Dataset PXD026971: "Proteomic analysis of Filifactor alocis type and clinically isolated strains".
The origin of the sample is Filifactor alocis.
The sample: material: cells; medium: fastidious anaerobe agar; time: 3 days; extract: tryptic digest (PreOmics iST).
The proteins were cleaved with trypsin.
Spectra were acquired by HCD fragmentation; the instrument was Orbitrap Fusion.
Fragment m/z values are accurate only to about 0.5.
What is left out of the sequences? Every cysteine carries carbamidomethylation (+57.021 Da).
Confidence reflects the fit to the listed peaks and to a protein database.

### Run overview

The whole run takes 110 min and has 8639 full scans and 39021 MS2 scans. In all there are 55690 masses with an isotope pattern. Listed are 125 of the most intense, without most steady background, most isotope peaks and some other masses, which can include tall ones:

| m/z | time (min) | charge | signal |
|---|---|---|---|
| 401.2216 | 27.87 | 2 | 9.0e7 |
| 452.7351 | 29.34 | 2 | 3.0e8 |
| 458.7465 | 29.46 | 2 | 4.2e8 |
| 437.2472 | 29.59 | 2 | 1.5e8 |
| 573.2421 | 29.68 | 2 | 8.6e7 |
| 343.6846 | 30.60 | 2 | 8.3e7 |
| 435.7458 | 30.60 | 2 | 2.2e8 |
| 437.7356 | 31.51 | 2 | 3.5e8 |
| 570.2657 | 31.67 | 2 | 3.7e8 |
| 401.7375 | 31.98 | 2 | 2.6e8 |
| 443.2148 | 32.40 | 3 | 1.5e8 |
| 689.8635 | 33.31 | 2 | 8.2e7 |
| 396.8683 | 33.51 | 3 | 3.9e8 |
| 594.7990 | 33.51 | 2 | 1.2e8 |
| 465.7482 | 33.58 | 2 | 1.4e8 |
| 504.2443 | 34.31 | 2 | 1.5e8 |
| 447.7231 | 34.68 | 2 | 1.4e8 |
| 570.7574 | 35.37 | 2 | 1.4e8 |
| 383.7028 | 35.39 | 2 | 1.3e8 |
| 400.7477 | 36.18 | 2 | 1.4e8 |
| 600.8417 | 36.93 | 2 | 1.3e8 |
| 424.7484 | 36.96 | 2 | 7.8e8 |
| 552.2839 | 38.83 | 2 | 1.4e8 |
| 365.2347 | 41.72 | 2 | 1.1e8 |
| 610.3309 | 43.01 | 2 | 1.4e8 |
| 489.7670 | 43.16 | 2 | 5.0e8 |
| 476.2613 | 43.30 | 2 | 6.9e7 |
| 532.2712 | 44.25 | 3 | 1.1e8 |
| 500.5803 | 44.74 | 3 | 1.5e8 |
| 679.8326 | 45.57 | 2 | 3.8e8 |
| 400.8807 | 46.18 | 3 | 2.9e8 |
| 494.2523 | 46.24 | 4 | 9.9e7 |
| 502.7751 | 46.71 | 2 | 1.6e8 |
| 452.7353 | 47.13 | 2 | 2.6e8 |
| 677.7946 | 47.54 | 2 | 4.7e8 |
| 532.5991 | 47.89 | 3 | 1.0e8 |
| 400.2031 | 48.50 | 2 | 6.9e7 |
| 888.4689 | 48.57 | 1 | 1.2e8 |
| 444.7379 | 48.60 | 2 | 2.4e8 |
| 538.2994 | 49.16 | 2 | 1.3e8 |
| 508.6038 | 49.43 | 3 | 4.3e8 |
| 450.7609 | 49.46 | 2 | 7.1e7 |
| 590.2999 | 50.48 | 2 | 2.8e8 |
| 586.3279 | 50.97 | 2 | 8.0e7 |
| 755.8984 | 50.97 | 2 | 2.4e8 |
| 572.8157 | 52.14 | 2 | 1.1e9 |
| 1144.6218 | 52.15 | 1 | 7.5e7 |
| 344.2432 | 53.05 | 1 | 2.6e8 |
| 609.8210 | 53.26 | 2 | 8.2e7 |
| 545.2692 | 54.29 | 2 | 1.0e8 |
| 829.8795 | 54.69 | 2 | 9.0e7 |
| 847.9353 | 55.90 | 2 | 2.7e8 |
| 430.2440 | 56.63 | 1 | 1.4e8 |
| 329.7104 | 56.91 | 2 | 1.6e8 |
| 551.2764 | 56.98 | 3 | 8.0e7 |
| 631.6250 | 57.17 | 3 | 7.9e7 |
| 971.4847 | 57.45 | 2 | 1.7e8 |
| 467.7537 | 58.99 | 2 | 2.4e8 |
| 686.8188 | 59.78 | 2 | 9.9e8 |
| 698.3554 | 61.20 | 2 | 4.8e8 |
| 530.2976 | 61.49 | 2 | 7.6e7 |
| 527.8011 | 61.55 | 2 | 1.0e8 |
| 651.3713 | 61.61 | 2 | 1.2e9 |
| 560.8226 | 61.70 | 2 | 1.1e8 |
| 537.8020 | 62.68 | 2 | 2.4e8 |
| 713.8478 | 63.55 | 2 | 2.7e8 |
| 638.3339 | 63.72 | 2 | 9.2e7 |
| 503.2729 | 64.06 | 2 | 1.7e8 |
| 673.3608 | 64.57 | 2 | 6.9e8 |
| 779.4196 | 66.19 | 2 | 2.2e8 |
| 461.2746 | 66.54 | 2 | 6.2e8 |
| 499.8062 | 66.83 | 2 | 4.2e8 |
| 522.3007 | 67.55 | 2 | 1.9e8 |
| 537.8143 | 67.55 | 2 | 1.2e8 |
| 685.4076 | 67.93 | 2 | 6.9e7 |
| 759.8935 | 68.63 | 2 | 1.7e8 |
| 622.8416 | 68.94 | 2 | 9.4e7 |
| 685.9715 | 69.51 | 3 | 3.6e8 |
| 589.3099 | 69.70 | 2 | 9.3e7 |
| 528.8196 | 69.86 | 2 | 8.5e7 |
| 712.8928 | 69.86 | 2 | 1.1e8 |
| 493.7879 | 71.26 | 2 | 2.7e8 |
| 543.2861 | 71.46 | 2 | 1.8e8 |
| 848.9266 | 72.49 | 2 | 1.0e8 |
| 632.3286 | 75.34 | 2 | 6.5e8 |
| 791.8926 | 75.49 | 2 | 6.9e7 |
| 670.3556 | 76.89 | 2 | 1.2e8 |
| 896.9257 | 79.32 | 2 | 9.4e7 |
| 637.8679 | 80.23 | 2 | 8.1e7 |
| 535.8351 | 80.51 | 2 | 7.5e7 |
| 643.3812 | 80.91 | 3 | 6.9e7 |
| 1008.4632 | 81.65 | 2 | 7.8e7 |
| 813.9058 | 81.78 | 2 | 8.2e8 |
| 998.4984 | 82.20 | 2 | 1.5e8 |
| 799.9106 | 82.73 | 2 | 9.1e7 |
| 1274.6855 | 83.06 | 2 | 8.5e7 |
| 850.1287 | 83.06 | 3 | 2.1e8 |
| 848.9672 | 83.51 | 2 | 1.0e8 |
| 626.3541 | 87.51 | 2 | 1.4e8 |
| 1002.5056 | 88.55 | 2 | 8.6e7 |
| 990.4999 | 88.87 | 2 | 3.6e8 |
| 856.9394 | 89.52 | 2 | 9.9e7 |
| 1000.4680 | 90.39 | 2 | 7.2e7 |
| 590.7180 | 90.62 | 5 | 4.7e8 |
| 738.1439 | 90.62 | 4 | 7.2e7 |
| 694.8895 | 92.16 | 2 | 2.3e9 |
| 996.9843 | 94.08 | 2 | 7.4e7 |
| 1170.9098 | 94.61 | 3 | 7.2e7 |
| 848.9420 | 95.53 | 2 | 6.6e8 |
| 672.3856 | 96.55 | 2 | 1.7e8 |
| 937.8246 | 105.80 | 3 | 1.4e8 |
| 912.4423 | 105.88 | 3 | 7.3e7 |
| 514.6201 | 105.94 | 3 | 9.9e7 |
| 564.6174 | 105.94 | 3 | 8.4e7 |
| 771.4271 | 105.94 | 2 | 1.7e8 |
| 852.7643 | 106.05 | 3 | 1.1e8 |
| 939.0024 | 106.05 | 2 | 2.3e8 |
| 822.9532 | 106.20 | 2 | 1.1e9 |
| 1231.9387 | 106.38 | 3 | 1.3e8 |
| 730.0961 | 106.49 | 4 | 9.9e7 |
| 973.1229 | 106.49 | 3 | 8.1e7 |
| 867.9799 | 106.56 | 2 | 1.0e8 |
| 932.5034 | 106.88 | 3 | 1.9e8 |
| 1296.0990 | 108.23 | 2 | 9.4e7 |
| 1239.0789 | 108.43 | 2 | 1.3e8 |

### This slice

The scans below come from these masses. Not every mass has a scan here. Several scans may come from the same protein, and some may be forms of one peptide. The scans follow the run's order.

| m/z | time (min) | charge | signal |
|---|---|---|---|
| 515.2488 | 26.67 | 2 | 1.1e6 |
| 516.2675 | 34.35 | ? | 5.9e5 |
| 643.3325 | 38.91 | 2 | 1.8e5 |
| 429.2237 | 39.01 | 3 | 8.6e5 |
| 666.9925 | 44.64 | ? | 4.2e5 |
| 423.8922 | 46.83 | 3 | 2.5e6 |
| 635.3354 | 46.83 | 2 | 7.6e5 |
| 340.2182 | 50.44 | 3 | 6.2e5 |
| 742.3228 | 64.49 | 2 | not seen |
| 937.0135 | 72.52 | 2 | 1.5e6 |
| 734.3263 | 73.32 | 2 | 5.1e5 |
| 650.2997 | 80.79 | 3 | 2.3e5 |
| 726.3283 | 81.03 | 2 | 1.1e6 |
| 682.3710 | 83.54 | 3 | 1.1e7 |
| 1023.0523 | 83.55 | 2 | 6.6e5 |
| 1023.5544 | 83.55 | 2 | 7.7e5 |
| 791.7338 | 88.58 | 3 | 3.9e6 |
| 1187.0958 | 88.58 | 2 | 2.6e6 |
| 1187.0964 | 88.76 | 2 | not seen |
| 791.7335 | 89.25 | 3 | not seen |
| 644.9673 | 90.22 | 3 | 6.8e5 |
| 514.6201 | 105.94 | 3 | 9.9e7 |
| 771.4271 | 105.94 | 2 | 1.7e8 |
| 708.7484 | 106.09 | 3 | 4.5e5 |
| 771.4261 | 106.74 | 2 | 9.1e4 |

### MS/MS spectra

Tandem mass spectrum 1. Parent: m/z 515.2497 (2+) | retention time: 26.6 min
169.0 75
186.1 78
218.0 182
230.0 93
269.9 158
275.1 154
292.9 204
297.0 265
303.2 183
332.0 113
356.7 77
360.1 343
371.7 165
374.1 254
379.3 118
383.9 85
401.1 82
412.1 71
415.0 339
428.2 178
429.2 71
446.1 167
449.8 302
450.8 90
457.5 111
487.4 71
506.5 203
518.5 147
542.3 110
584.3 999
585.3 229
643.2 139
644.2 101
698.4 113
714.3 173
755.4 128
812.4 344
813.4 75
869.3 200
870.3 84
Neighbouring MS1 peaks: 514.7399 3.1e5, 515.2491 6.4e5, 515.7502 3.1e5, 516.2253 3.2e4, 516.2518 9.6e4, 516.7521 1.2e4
Fragment matches:
y3 +GAR: 303.2
y4 +A: 374.1
y5 +I: 487.4
y6 +P: 584.3
y6++: 292.9
y7 +N: 698.4
y8 +G: 755.4
y9 +G: 812.4
b2 +CG: 218.0
b3 +G: 275.1
b4 +G: 332.0
b5 +N: 446.1
precursor-H2O++: 506.5
y6 isotope: 585.3
y9 isotope: 813.4
Top candidate: CGGGNPIAGAR (prob. 99%)
From: Arginine deiminase (arcA, D6GTZ4)

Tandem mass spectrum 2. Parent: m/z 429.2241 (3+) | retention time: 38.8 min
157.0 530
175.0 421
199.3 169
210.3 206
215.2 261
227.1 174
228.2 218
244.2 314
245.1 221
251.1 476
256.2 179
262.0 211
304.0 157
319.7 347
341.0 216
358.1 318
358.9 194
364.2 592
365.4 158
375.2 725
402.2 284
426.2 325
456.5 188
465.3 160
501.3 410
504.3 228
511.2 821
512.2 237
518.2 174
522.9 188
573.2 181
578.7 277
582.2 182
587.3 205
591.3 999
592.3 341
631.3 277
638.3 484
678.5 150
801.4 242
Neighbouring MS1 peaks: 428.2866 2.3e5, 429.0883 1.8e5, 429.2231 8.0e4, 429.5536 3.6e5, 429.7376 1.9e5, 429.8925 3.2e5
Fragment matches:
y1 +R: 175.0
y2 +S: 262.0
y3 +L: 375.2
y4 +E: 504.3
y5 +S: 591.3
y9++: 518.2
y10++ +H: 587.3
b2 +LH: 251.1
b3 +I: 364.2
b4 +M[+15.9949]: 511.2
b4++: 256.2
b8++: 456.5
y1-H2O: 157.0
y3-NH3: 358.1
b4 isotope: 512.2
y5 isotope: 592.3
Top candidate: LHIM[+15.9949]PSSELSR (prob. 99%)
From: Arginine deiminase (arcA, D6GTZ4)

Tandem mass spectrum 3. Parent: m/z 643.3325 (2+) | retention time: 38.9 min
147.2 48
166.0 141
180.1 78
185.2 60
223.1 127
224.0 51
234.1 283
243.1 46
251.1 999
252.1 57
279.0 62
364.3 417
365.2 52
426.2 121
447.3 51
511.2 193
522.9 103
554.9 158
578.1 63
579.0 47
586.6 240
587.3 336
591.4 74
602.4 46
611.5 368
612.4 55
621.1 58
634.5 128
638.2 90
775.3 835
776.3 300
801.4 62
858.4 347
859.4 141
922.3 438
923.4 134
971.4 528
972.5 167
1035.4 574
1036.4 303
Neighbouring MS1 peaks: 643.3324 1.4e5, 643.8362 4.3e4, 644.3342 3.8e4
Same neutral mass as scan 2, in a different charge state and at about the same time. Recurring here: scan 2's b2, b3, b4 and y5.
Fragment matches:
y5: 591.4
y7 +PS: 775.3
y8 +M[+15.9949]: 922.3
y9 +I: 1035.4
y10++ +H: 586.6
b2 +LH: 251.1
b3 +I: 364.3
b4 +M[+15.9949]: 511.2
b2-NH3: 234.1
a2: 223.1
precursor-H2O++: 634.5
b3 isotope: 365.2
y7 isotope: 776.3
y8 isotope: 923.4
y9 isotope: 1036.4
Top candidate: LHIM[+15.9949]PSSELSR (prob. 99%)
From: Arginine deiminase (arcA, D6GTZ4)

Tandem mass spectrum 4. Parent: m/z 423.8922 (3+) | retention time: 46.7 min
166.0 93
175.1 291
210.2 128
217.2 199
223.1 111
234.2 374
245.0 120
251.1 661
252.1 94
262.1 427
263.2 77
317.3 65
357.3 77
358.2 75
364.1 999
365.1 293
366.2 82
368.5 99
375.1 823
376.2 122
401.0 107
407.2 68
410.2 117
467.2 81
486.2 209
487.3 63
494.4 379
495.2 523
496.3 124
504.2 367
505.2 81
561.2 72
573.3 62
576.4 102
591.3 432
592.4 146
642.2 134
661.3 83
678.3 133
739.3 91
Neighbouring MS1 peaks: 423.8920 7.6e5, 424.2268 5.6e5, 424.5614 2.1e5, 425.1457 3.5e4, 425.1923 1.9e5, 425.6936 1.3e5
Relative to scan 3, the neutral mass is about 16.00 Da lighter. Recurring here: scan 3's b2, b3 and y5. Moved by the same mass: that scan's b4 to 495.2.
Fragment matches:
y1 +R: 175.1
y2 +S: 262.1
y3 +L: 375.1
y4 +E: 504.2
y5 +S: 591.3
y6 +S: 678.3
b2 +LH: 251.1
b3 +I: 364.1
b4 +M: 495.2
y2-NH3: 245.0
y4-H2O: 486.2
y5-H2O: 573.3
a2: 223.1
a4: 467.2
b6-H2O or y6-NH3: 661.3
b3 isotope: 365.1
y3 isotope: 376.2
b4 isotope: 496.3
y4 isotope: 505.2
Top candidate: LHIMPSSELSR (prob. 99%)
From: Arginine deiminase (arcA, D6GTZ4)

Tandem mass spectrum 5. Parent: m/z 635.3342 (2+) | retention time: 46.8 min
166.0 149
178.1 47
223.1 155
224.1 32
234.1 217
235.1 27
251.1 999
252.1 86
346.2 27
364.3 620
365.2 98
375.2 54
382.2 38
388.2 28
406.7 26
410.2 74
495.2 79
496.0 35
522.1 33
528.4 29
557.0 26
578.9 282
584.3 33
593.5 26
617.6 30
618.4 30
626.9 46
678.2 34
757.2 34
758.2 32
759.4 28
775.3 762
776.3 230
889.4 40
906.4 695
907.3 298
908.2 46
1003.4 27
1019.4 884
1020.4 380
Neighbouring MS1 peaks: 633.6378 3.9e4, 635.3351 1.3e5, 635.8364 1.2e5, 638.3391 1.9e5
The same neutral mass as scan 4, at another charge and at about the same time. Shared peaks include scan 4's b2, b3, b4, y3 and y6.
Fragment matches:
y3 +LSR: 375.2
y6 +SSE: 678.2
y7 +P: 775.3
y7++: 388.2
y8 +M: 906.4
y9 +I: 1019.4
y10++ +H: 578.9
b2 +LH: 251.1
b3 +I: 364.3
b4 +M: 495.2
y8-NH3: 889.4
b2-NH3: 234.1
b3-H2O: 346.2
a2: 223.1
b3 isotope: 365.2
y7 isotope: 776.3
y8 isotope: 907.3
y9 isotope: 1020.4
Top candidate: LHIMPSSELSR (prob. 99%)
From: Arginine deiminase (arcA, D6GTZ4)

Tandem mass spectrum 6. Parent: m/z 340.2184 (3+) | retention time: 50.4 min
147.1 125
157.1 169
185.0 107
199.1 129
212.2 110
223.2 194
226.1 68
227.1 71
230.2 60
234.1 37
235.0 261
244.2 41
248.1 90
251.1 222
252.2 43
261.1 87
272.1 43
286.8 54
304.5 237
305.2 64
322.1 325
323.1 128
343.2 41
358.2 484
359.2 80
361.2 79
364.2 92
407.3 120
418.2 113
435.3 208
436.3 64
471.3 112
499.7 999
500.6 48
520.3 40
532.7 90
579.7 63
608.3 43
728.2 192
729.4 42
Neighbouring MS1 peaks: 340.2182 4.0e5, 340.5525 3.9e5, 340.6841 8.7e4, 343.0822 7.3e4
Fragment matches:
y1 +K: 147.1
y2 +N: 261.1
y3 +P: 358.2
y4 +I: 471.3
y5 +H: 608.3
y5++: 304.5
y6++ +L: 361.2
y2-NH3: 244.2
b6-H2O++: 322.1
a2: 199.1
y3 isotope: 359.2
Top candidate: ILALHIPNK (prob. 99%)
From: Arginine deiminase (arcA, D6GTZ4)

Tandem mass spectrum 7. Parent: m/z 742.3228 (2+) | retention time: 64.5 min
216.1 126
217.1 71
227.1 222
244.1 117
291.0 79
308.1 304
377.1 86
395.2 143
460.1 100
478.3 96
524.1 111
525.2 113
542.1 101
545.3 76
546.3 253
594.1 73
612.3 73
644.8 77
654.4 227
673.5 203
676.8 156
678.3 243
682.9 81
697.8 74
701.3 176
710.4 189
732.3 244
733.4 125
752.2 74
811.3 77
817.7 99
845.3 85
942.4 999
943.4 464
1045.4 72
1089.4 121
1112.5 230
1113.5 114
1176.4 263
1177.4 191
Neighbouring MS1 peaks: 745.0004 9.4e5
Fragment matches:
y4: 546.3
y5 +W: 732.3
y6 +L: 845.3
y7 +P: 942.4
y8 +M[+15.9949]: 1089.4
y8++: 545.3
y9 +S: 1176.4
b2 +CM[+15.9949]: 308.1
b3 +S: 395.2
b4 +M[+15.9949]: 542.1
b6 +PL: 752.2
b9++ +WRE: 612.3
b10++ +E: 676.8
y2-NH3: 244.1
b2-NH3: 291.0
b3-H2O: 377.1
b4-H2O: 524.1
y7 isotope: 943.4
y9 isotope: 1177.4
Top candidate: CM[+15.9949]SM[+15.9949]PLWREEI (prob. 99%)
From: Arginine deiminase (arcA, D6GTZ4)

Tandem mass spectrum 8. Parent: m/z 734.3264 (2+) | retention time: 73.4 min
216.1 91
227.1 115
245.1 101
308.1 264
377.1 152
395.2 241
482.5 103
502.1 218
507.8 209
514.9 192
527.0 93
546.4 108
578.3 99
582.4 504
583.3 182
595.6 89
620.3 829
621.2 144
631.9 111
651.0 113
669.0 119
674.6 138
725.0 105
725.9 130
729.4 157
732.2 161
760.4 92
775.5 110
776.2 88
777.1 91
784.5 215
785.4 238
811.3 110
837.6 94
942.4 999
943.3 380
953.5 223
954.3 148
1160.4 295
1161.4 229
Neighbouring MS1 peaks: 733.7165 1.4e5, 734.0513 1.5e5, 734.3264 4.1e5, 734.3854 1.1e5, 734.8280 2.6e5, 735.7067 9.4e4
Compared with scan 7, this peptide measures about 15.99 Da lighter. Shared peaks include scan 7's b2, b3, y4, y5 and y7. Moved by the same mass: scan 7's y9 to 1160.4.
Fragment matches:
y4: 546.4
y5 +W: 732.2
y7 +PL: 942.4
y9 +SM: 1160.4
b2 +CM[+15.9949]: 308.1
b3 +S: 395.2
b3-H2O: 377.1
y7 isotope: 943.3
y9 isotope: 1161.4
Top candidate: CM[+15.9949]SMPLWREEI (prob. 99%)
From: Arginine deiminase (arcA, D6GTZ4)

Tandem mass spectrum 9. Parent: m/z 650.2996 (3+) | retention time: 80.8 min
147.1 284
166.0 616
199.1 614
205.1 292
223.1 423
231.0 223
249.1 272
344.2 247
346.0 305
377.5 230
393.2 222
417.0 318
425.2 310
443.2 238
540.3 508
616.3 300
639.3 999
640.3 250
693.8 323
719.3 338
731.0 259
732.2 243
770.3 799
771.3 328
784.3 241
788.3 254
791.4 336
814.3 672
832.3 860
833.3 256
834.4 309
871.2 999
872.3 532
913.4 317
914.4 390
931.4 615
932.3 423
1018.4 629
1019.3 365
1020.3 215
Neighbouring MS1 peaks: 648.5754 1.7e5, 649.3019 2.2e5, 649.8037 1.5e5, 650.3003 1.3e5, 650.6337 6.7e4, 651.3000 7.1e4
Fragment matches:
y1 +K: 147.1
y3 +YD: 425.2
y4 +D: 540.3
y5 +V: 639.3
y6 +M: 770.3
y7 +T: 871.2
y8 +F: 1018.4
b5: 616.3
b7 +DT: 832.3
b7++: 417.0
b8 +V: 931.4
b7-H2O: 814.3
y5 isotope: 640.3
y6 isotope: 771.3
b7 isotope: 833.3
y7 isotope: 872.3
b8 isotope: 932.3
y8 isotope: 1019.3
Top candidate: AFM[+15.9949]HLDTVFTMVDYDK (prob. 99%)
From: Arginine deiminase (arcA, D6GTZ4)

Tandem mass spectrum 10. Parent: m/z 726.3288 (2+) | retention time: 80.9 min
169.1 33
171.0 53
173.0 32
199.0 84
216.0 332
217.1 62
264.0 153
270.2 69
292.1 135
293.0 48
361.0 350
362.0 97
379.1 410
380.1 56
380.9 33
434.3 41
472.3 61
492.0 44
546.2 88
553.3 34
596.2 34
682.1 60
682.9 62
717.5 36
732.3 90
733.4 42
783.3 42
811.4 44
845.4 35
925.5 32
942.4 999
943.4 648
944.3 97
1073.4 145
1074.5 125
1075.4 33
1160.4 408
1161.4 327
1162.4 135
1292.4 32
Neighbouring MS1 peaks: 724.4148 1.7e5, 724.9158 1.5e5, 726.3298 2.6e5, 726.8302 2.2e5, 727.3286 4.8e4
Compared with scan 8, the neutral mass is about 16.00 Da lighter. Recurring here: that scan's y4, y5, y7 and y9. Moved by the same mass: that scan's b2 to 292.1, b3 to 379.1.
Fragment matches:
y4: 546.2
y5 +W: 732.3
y6 +L: 845.4
y7 +P: 942.4
y8 +M: 1073.4
y9 +S: 1160.4
b2 +CM: 292.1
b3 +S: 379.1
b9++: 596.2
y7-NH3: 925.5
b3-H2O: 361.0
b4-H2O: 492.0
a2: 264.0
a10: 1292.4
precursor-H2O++: 717.5
b3-H2O isotope: 362.0
b3 isotope: 380.1
y5 isotope: 733.4
y7 isotope: 943.4
y8 isotope: 1074.5
y9 isotope: 1161.4
Top candidate: CMSMPLWREEI (prob. 99%)
From: Arginine deiminase (arcA, D6GTZ4)

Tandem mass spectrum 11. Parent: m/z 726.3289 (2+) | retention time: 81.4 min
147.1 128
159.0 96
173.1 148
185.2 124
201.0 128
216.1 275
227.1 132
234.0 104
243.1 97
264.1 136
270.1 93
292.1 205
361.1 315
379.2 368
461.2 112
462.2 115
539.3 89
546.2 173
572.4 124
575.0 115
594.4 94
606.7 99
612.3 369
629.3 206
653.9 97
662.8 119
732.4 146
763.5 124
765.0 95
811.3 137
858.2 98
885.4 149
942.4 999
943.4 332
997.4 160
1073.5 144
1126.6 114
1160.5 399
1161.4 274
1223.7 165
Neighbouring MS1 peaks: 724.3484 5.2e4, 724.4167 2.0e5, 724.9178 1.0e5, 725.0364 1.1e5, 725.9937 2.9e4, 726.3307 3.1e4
Same precursor as scan 10 and at about the same time. The peaks in common include that scan's b2, b3, y4, y5, y7, y8 and y9.
Fragment matches:
y4: 546.2
y5 +W: 732.4
y7 +PL: 942.4
y8 +M: 1073.5
y9 +S: 1160.5
b2 +CM: 292.1
b3 +S: 379.2
y2-H2O: 243.1
b3-H2O: 361.1
a2: 264.1
Imm-W: 159.0
y7 isotope: 943.4
y9 isotope: 1161.4
Top candidate: CMSMPLWREEI (prob. 99%)
From: Arginine deiminase (arcA, D6GTZ4)

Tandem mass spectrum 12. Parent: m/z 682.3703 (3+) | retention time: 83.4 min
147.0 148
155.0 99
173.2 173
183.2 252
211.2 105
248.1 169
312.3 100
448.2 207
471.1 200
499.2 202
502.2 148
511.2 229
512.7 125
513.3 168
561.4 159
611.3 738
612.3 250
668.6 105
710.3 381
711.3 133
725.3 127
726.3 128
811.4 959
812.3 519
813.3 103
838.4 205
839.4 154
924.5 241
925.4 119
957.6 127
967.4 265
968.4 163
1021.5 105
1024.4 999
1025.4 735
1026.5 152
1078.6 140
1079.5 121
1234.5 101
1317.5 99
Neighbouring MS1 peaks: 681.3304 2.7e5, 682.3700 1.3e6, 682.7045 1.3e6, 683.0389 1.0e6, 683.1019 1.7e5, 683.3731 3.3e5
Fragment matches:
y1 +K: 147.0
y2 +T: 248.1
y4 +SL: 448.2
y5 +Y: 611.3
y6 +V: 710.3
y7 +T: 811.4
y8 +L: 924.5
y9 +P: 1021.5
y9++: 511.2
y10 +G: 1078.6
b4: 499.2
b7 +PEI: 838.4
b8 +E: 967.4
b9 +G: 1024.4
b9++: 512.7
b10++ +P: 561.4
b11 +L: 1234.5
b12++ +T: 668.6
y9-H2O++: 502.2
b6 or y13++: 725.3
y5 isotope: 612.3
y6 isotope: 711.3
y7 isotope: 812.3
y8 isotope: 925.4
b8 isotope: 968.4
b9 isotope: 1025.4
y10 isotope: 1079.5
Top candidate: FTIHPEIEGPLTVYSLTK (prob. 99%)
From: Arginine deiminase (arcA, D6GTZ4)

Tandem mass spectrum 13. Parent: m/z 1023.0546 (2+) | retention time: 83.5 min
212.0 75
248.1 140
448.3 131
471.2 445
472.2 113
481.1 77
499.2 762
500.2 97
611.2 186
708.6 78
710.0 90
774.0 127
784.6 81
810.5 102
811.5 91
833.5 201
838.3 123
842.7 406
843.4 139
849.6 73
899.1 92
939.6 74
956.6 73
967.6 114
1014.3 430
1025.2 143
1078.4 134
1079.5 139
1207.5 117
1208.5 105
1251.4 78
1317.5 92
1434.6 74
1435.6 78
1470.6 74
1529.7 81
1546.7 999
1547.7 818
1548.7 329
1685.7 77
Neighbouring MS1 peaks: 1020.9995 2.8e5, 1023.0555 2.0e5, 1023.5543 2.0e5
The same neutral mass as scan 12, in a different charge state and at about the same time. Recurring here: that scan's b4, b7, b8, y2, y4, y5, y6 and y10.
Fragment matches:
y2 +TK: 248.1
y4 +SL: 448.3
y5 +Y: 611.2
y6 +V: 710.0
y10: 1078.4
y11 +E: 1207.5
y14 +PEI: 1546.7
y14++: 774.0
y16++ +IH: 899.1
b4: 499.2
b7 +PEI: 838.3
b8 +E: 967.6
b13: 1434.6
y14-NH3: 1529.7
y15-H2O++: 833.5
b4-H2O: 481.1
b12-H2O: 1317.5
a4: 471.2
a7: 810.5
a8: 939.6
y15++ or b15++: 842.7
precursor-H2O++: 1014.3
b4 isotope: 500.2
y11 isotope: 1208.5
b13 isotope: 1435.6
y14 isotope: 1547.7
Top candidate: FTIHPEIEGPLTVYSLTK (prob. 99%)
From: Arginine deiminase (arcA, D6GTZ4)

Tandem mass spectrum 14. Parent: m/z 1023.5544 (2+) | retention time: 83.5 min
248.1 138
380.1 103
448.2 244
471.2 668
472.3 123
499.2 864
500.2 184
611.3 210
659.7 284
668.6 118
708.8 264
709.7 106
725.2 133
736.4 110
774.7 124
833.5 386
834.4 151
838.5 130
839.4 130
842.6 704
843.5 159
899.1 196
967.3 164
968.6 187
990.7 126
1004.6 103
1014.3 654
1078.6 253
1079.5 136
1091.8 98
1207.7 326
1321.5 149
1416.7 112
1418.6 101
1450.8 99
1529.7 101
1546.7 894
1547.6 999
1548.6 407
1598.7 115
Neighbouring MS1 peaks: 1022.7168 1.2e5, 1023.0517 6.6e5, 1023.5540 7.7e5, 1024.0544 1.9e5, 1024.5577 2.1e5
Fragment matches:
y2 +TK: 248.1
y4 +SL: 448.2
y5 +Y: 611.3
y10: 1078.6
y11 +E: 1207.7
y14 +PEI: 1546.7
y15++ +H: 842.6
y16++ +I: 899.1
b4: 499.2
b6 +PE: 725.2
b7 +I: 838.5
b8 +E: 967.3
b12++: 668.6
y9-NH3: 1004.6
y14-NH3: 1529.7
y15-H2O++: 833.5
b13-H2O: 1416.7
a4: 471.2
precursor-H2O++: 1014.3
b4 isotope: 500.2
y10 isotope: 1079.5
Top candidate: FTIHPEIEGPLTVYSLTK with an M+1 precursor (prob. 99%)
From: Arginine deiminase (arcA, D6GTZ4)

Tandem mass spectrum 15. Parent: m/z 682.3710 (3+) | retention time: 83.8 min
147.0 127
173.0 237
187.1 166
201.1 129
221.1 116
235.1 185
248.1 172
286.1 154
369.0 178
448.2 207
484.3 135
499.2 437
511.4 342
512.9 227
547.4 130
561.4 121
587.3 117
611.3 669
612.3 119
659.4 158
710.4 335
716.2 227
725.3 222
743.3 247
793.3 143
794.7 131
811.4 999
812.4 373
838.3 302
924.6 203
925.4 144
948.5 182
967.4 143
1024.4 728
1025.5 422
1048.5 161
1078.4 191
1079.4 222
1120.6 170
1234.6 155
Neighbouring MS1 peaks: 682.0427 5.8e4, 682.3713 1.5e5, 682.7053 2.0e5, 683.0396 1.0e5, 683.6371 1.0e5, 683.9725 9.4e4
The same precursor as scan 12 and at about the same time. The peaks in common include that scan's y2, y4, y5, y6, y7, y8, y9++ and y10.
Fragment matches:
y1 +K: 147.0
y2 +T: 248.1
y4 +SL: 448.2
y5 +Y: 611.3
y6 +V: 710.4
y7 +T: 811.4
y8 +L: 924.6
y9++ +P: 511.4
y10 +G: 1078.4
b4: 499.2
b7 +PEI: 838.3
b8 +E: 967.4
b8++: 484.3
b9 +G: 1024.4
b9++: 512.9
b10++ +P: 561.4
b11 +L: 1234.6
y7-H2O: 793.3
b12-H2O++: 659.4
a2: 221.1
b6 or y13++: 725.3
y5 isotope: 612.3
y7 isotope: 812.4
y8 isotope: 925.4
b9 isotope: 1025.5
Top candidate: FTIHPEIEGPLTVYSLTK (prob. 99%)
From: Arginine deiminase (arcA, D6GTZ4)

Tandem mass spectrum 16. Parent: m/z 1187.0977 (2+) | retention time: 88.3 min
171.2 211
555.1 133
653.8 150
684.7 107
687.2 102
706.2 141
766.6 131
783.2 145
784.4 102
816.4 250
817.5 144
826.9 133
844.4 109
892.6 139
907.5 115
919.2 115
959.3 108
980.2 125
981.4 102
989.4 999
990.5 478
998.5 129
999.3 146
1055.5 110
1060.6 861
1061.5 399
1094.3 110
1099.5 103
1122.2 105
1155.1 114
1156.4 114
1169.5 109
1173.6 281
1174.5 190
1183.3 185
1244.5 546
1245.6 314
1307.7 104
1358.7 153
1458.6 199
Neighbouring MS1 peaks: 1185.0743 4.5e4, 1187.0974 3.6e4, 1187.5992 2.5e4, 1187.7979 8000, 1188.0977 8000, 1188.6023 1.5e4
Fragment matches:
y6: 706.2
y9 +PGE: 989.4
y10 +A: 1060.6
y11 +I: 1173.6
y12 +A: 1244.5
y14 +TL: 1458.6
y11-NH3: 1156.4
b7-H2O: 783.2
b9-NH3: 999.3
b11-NH3: 1183.3
y9 isotope: 990.5
y10 isotope: 1061.5
y11 isotope: 1174.5
y12 isotope: 1245.6
Top candidate: EQWNDGANTLAIAPGEVVVYAR (prob. 90%)
From: Arginine deiminase (arcA, D6GTZ4)

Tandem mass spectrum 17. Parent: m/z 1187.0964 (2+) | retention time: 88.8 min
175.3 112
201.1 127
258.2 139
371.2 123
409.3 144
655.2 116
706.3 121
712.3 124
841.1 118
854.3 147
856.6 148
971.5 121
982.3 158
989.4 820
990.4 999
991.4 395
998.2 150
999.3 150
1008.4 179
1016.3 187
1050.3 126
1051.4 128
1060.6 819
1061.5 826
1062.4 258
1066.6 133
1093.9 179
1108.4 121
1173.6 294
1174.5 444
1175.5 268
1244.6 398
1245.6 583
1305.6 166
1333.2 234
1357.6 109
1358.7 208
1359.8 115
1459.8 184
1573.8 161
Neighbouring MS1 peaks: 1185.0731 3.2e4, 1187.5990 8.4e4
Same precursor as scan 16 and at about the same time. Recurring here: scan 16's y6, y9, y10, y11 and y12.
Fragment matches:
y1 +R: 175.3
y3 +YA: 409.3
y6 +VVV: 706.3
y9 +PGE: 989.4
y10 +A: 1060.6
y11 +I: 1173.6
y12 +A: 1244.6
y13 +L: 1357.6
b2 +EQ: 258.2
b9: 1016.3
y9-H2O: 971.5
b5-H2O: 655.2
b6-H2O: 712.3
b9-H2O: 998.2
Top candidate: EQWNDGANTLAIAPGEVVVYAR (prob. 90%)
From: Arginine deiminase (arcA, D6GTZ4)

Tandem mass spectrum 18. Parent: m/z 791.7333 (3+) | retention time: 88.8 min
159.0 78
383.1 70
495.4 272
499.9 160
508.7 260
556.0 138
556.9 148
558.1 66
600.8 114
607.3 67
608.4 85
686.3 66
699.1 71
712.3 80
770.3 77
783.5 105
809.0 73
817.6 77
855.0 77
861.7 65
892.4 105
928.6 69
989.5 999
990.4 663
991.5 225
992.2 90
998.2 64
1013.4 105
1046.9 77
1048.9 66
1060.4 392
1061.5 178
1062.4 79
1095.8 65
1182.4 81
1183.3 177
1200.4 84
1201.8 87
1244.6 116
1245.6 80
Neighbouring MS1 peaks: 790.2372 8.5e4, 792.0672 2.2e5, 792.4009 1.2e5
The same neutral mass as scan 17, in a different charge state and at about the same time. Recurring here: that scan's y9, y10 and y12.
Fragment matches:
y5: 607.3
y8 +GEV: 892.4
y9 +P: 989.5
y9++: 495.4
y10 +A: 1060.4
y12 +AI: 1244.6
b9++: 508.7
b11 +LA: 1200.4
b11++: 600.8
b6-H2O: 712.3
b9-H2O: 998.2
b11-H2O: 1182.4
b11-NH3: 1183.3
Imm-W: 159.0
y9 isotope: 990.4
y10 isotope: 1061.5
y12 isotope: 1245.6
Top candidate: EQWNDGANTLAIAPGEVVVYAR (prob. 90%)
From: Arginine deiminase (arcA, D6GTZ4)

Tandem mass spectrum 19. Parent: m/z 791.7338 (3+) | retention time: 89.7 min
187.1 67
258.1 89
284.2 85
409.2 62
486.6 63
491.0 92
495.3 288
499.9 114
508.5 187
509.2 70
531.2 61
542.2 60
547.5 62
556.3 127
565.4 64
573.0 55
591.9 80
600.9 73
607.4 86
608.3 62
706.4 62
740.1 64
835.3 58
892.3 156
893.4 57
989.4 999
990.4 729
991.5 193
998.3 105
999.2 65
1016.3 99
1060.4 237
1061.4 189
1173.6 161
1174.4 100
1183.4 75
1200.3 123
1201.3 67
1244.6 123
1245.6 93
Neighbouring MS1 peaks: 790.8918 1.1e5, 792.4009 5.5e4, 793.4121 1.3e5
Same neutral mass as scan 16, in a different charge state. Shared peaks include that scan's y6, y9, y10, y11 and y12.
Fragment matches:
y3 +YAR: 409.2
y5 +VV: 607.4
y6 +V: 706.4
y7 +E: 835.3
y8 +G: 892.3
y9 +P: 989.4
y9++: 495.3
y10 +A: 1060.4
y10++: 531.2
y11 +I: 1173.6
y12 +A: 1244.6
b2 +EQ: 258.1
b9: 1016.3
b11 +LA: 1200.3
b11++: 600.9
b9-H2O: 998.3
b11-NH3: 1183.4
b11-H2O++: 591.9
y8 isotope: 893.4
y9 isotope: 990.4
b9-H2O isotope: 999.2
y10 isotope: 1061.4
y11 isotope: 1174.4
b11 isotope: 1201.3
y12 isotope: 1245.6
Top candidate: EQWNDGANTLAIAPGEVVVYAR (prob. 99%)
From: Arginine deiminase (arcA, D6GTZ4)

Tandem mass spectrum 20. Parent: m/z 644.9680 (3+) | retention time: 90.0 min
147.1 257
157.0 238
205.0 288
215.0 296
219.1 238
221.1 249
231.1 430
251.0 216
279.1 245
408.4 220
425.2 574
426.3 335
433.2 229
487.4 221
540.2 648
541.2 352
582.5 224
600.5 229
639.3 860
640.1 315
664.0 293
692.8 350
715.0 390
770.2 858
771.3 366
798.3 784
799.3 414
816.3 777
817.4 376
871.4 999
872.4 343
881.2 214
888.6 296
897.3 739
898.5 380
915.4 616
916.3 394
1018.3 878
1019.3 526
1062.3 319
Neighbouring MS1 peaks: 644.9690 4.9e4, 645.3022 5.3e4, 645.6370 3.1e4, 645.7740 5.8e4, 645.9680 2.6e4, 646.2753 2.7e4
Against scan 9, this peptide measures about 15.99 Da lighter. The peaks in common include that scan's y1, y3, y4, y5, y6, y7 and y8. Shifted by that mass: scan 9's b7 to 816.3, b8 to 915.4.
Fragment matches:
y1 +K: 147.1
y3 +YD: 425.2
y4 +D: 540.2
y5 +V: 639.3
y6 +M: 770.2
y7 +T: 871.4
y8 +F: 1018.3
b2 +AF: 219.1
b4 +MH: 487.4
b7 +LDT: 816.3
b8 +V: 915.4
b9 +F: 1062.3
b10++ +T: 582.5
b7-H2O: 798.3
y6 isotope: 771.3
b7-H2O isotope: 799.3
b7 isotope: 817.4
y7 isotope: 872.4
b8 isotope: 916.3
y8 isotope: 1019.3
Top candidate: AFMHLDTVFTMVDYDK (prob. 99%)
From: Arginine deiminase (arcA, D6GTZ4)

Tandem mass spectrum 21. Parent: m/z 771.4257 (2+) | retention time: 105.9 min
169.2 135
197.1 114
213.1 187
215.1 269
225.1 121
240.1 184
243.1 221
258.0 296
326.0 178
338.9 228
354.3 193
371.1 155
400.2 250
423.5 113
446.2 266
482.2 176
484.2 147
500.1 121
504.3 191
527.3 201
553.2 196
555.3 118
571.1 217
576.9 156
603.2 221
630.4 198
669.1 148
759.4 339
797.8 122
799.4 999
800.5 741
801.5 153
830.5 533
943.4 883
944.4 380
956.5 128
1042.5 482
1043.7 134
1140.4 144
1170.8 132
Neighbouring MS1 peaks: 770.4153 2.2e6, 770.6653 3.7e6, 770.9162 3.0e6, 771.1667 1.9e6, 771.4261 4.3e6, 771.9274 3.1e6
Fragment matches:
y4: 446.2
y6 +AL: 630.4
y7 +E: 759.4
y8 +A: 830.5
y9 +L: 943.4
y10 +V: 1042.5
b2 +EL: 243.1
b4 +EQ: 500.1
y2-H2O: 258.0
y11-H2O++: 576.9
b2-H2O: 225.1
b4-H2O: 482.2
a2: 215.1
y9 isotope: 944.4
Top candidate: ELEQVLAEALGLEK (prob. 99%)
From: Arginine deiminase (arcA, D6GTZ4)

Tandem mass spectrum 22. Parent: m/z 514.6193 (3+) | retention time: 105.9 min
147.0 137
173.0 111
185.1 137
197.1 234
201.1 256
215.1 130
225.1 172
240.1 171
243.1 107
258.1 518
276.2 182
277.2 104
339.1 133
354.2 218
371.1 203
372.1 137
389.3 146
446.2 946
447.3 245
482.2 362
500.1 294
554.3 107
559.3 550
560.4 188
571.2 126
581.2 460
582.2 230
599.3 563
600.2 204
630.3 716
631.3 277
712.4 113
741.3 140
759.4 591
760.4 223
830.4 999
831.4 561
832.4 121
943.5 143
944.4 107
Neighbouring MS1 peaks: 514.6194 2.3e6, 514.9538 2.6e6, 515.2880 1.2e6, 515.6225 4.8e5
Same neutral mass as scan 21, at another charge and at about the same time. Shared peaks include that scan's b2, b4, y4, y6, y7, y8 and y9.
Fragment matches:
y1 +K: 147.0
y2 +E: 276.2
y3 +L: 389.3
y4 +G: 446.2
y5 +L: 559.3
y6 +A: 630.3
y7 +E: 759.4
y8 +A: 830.4
y9 +L: 943.5
b2 +EL: 243.1
b4 +EQ: 500.1
b5 +V: 599.3
b6 +L: 712.4
y2-H2O: 258.1
y7-H2O: 741.3
b2-H2O: 225.1
b3-H2O: 354.2
b4-H2O: 482.2
b5-H2O: 581.2
a2: 215.1
a5: 571.2
y3-H2O or y7-H2O++: 371.1
y4 isotope: 447.3
y5 isotope: 560.4
b5-H2O isotope: 582.2
b5 isotope: 600.2
y6 isotope: 631.3
y7 isotope: 760.4
y8 isotope: 831.4
y9 isotope: 944.4
Top candidate: ELEQVLAEALGLEK (prob. 99%)
From: Arginine deiminase (arcA, D6GTZ4)

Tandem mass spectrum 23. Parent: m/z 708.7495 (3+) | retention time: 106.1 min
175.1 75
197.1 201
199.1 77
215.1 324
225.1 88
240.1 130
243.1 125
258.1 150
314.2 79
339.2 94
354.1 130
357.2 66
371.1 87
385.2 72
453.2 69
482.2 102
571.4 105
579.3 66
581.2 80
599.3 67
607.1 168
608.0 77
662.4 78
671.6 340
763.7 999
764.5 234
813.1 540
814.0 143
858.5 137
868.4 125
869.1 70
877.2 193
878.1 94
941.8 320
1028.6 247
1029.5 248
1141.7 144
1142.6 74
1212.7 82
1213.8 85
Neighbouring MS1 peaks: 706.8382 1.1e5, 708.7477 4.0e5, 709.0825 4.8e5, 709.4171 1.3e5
Relative to scan 21, the neutral mass is about 582.39 Da heavier. Recurring here: that scan's b2. Moved by the same mass: that scan's y4 to 1028.6 (y9 here), y6 to 1212.7 (y11 here).
Fragment matches:
y1 +R: 175.1
y7: 858.5
y9 +GL: 1028.6
y10 +L: 1141.7
y10++: 571.4
y11 +A: 1212.7
y11++: 607.1
y12++ +E: 671.6
y14++ +LA: 763.7
y15++ +V: 813.1
y16++ +Q: 877.2
y17++ +E: 941.8
b2 +EL: 243.1
b5 +EQV: 599.3
y12-H2O++: 662.4
b2-H2O: 225.1
b3-H2O: 354.1
b4-H2O: 482.2
b5-H2O: 581.2
a2: 215.1
y16-H2O++ or y16-NH3++: 868.4
y10 isotope: 1142.6
Top candidate: ELEQVLAEALGLEKVTLLR (prob. 99%)
From: Arginine deiminase (arcA, D6GTZ4)

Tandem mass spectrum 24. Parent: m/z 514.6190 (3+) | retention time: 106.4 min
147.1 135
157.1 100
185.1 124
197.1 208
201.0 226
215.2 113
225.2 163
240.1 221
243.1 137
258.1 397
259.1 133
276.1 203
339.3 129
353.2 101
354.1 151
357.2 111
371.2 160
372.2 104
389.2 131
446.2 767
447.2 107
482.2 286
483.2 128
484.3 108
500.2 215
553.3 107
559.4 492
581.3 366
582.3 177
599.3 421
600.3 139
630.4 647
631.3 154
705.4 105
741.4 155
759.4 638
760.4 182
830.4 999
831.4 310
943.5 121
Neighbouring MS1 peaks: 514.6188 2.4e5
Same precursor as scan 22. Shared peaks include that scan's y2, y3, y4, y5, y6, y7, y8 and y9.
Fragment matches:
y1 +K: 147.1
y2 +E: 276.1
y3 +L: 389.2
y4 +G: 446.2
y5 +L: 559.4
y6 +A: 630.4
y7 +E: 759.4
y8 +A: 830.4
y9 +L: 943.5
b2 +EL: 243.1
b4 +EQ: 500.2
b5 +V: 599.3
y7-H2O: 741.4
b2-H2O: 225.2
b3-H2O: 354.1
b4-H2O: 482.2
b5-H2O: 581.3
a2: 215.2
y3-H2O or y7-H2O++: 371.2
y4 isotope: 447.2
b5 isotope: 600.3
y6 isotope: 631.3
y7 isotope: 760.4
y8 isotope: 831.4
Top candidate: ELEQVLAEALGLEK (prob. 99%)
From: Arginine deiminase (arcA, D6GTZ4)

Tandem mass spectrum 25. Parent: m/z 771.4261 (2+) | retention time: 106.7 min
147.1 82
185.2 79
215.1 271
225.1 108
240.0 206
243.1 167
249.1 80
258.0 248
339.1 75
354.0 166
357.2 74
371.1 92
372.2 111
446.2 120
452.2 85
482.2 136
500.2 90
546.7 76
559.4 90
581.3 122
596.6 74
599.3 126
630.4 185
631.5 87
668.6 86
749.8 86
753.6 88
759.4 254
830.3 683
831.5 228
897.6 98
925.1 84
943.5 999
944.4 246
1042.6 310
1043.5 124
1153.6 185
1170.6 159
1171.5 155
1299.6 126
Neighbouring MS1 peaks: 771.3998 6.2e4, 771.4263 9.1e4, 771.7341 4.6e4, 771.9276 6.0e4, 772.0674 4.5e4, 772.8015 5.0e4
The same precursor as scan 21. Recurring here: that scan's b2, b4, y4, y6, y7, y8, y9 and y10.
Fragment matches:
y1 +K: 147.1
y4 +GLE: 446.2
y5 +L: 559.4
y6 +A: 630.4
y7 +E: 759.4
y8 +A: 830.3
y9 +L: 943.5
y10 +V: 1042.6
y11 +Q: 1170.6
y12 +E: 1299.6
b2 +EL: 243.1
b4 +EQ: 500.2
b5 +V: 599.3
b11: 1153.6
b2-H2O: 225.1
b3-H2O: 354.0
b4-H2O: 482.2
b5-H2O: 581.3
a2: 215.1
b3 or y3-NH3: 372.2
y6 isotope: 631.5
y8 isotope: 831.5
y9 isotope: 944.4
y10 isotope: 1043.5
Top candidate: ELEQVLAEALGLEK (prob. 99%)
From: Arginine deiminase (arcA, D6GTZ4)

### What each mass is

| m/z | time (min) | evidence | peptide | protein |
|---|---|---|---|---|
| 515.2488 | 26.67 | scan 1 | CGGGNPIAGAR | arcA |
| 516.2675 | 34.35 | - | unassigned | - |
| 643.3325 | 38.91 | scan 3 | LHIM[+15.9949]PSSELSR | arcA |
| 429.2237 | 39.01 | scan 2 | LHIM[+15.9949]PSSELSR | arcA |
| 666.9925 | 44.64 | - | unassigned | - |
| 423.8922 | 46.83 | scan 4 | LHIMPSSELSR | arcA |
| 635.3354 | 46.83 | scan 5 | LHIMPSSELSR | arcA |
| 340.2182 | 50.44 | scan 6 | ILALHIPNK | arcA |
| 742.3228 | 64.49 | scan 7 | CM[+15.9949]SM[+15.9949]PLWREEI | arcA |
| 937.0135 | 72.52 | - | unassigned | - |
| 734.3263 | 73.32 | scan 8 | CM[+15.9949]SMPLWREEI | arcA |
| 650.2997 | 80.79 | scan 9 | AFM[+15.9949]HLDTVFTMVDYDK | arcA |
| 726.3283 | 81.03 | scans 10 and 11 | CMSMPLWREEI | arcA |
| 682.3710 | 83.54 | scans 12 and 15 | FTIHPEIEGPLTVYSLTK | arcA |
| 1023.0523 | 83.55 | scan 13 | FTIHPEIEGPLTVYSLTK | arcA |
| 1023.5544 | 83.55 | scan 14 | FTIHPEIEGPLTVYSLTK with an M+1 precursor | arcA |
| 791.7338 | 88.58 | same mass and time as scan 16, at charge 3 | EQWNDGANTLAIAPGEVVVYAR | arcA |
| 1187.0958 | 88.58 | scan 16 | EQWNDGANTLAIAPGEVVVYAR | arcA |
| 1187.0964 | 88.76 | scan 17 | EQWNDGANTLAIAPGEVVVYAR | arcA |
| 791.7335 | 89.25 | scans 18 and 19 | EQWNDGANTLAIAPGEVVVYAR | arcA |
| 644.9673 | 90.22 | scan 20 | AFMHLDTVFTMVDYDK | arcA |
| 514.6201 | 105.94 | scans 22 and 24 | ELEQVLAEALGLEK | arcA |
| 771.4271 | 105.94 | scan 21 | ELEQVLAEALGLEK | arcA |
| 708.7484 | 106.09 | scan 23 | ELEQVLAEALGLEKVTLLR | arcA |
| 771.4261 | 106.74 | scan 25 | ELEQVLAEALGLEK | arcA |

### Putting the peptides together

- Scans 1, 2, 3, 4, 5, 6, 7, 8, 9, 10, 11, 12, 13, 14, 15, 16, 17, 18, 19, 20, 21, 22, 23, 24 and 25: 9 peptides of Arginine deiminase (arcA, D6GTZ4). These scans cover residues 260-268, 270-303, 317-368, 383-393 and 400-410 of its 410 residues.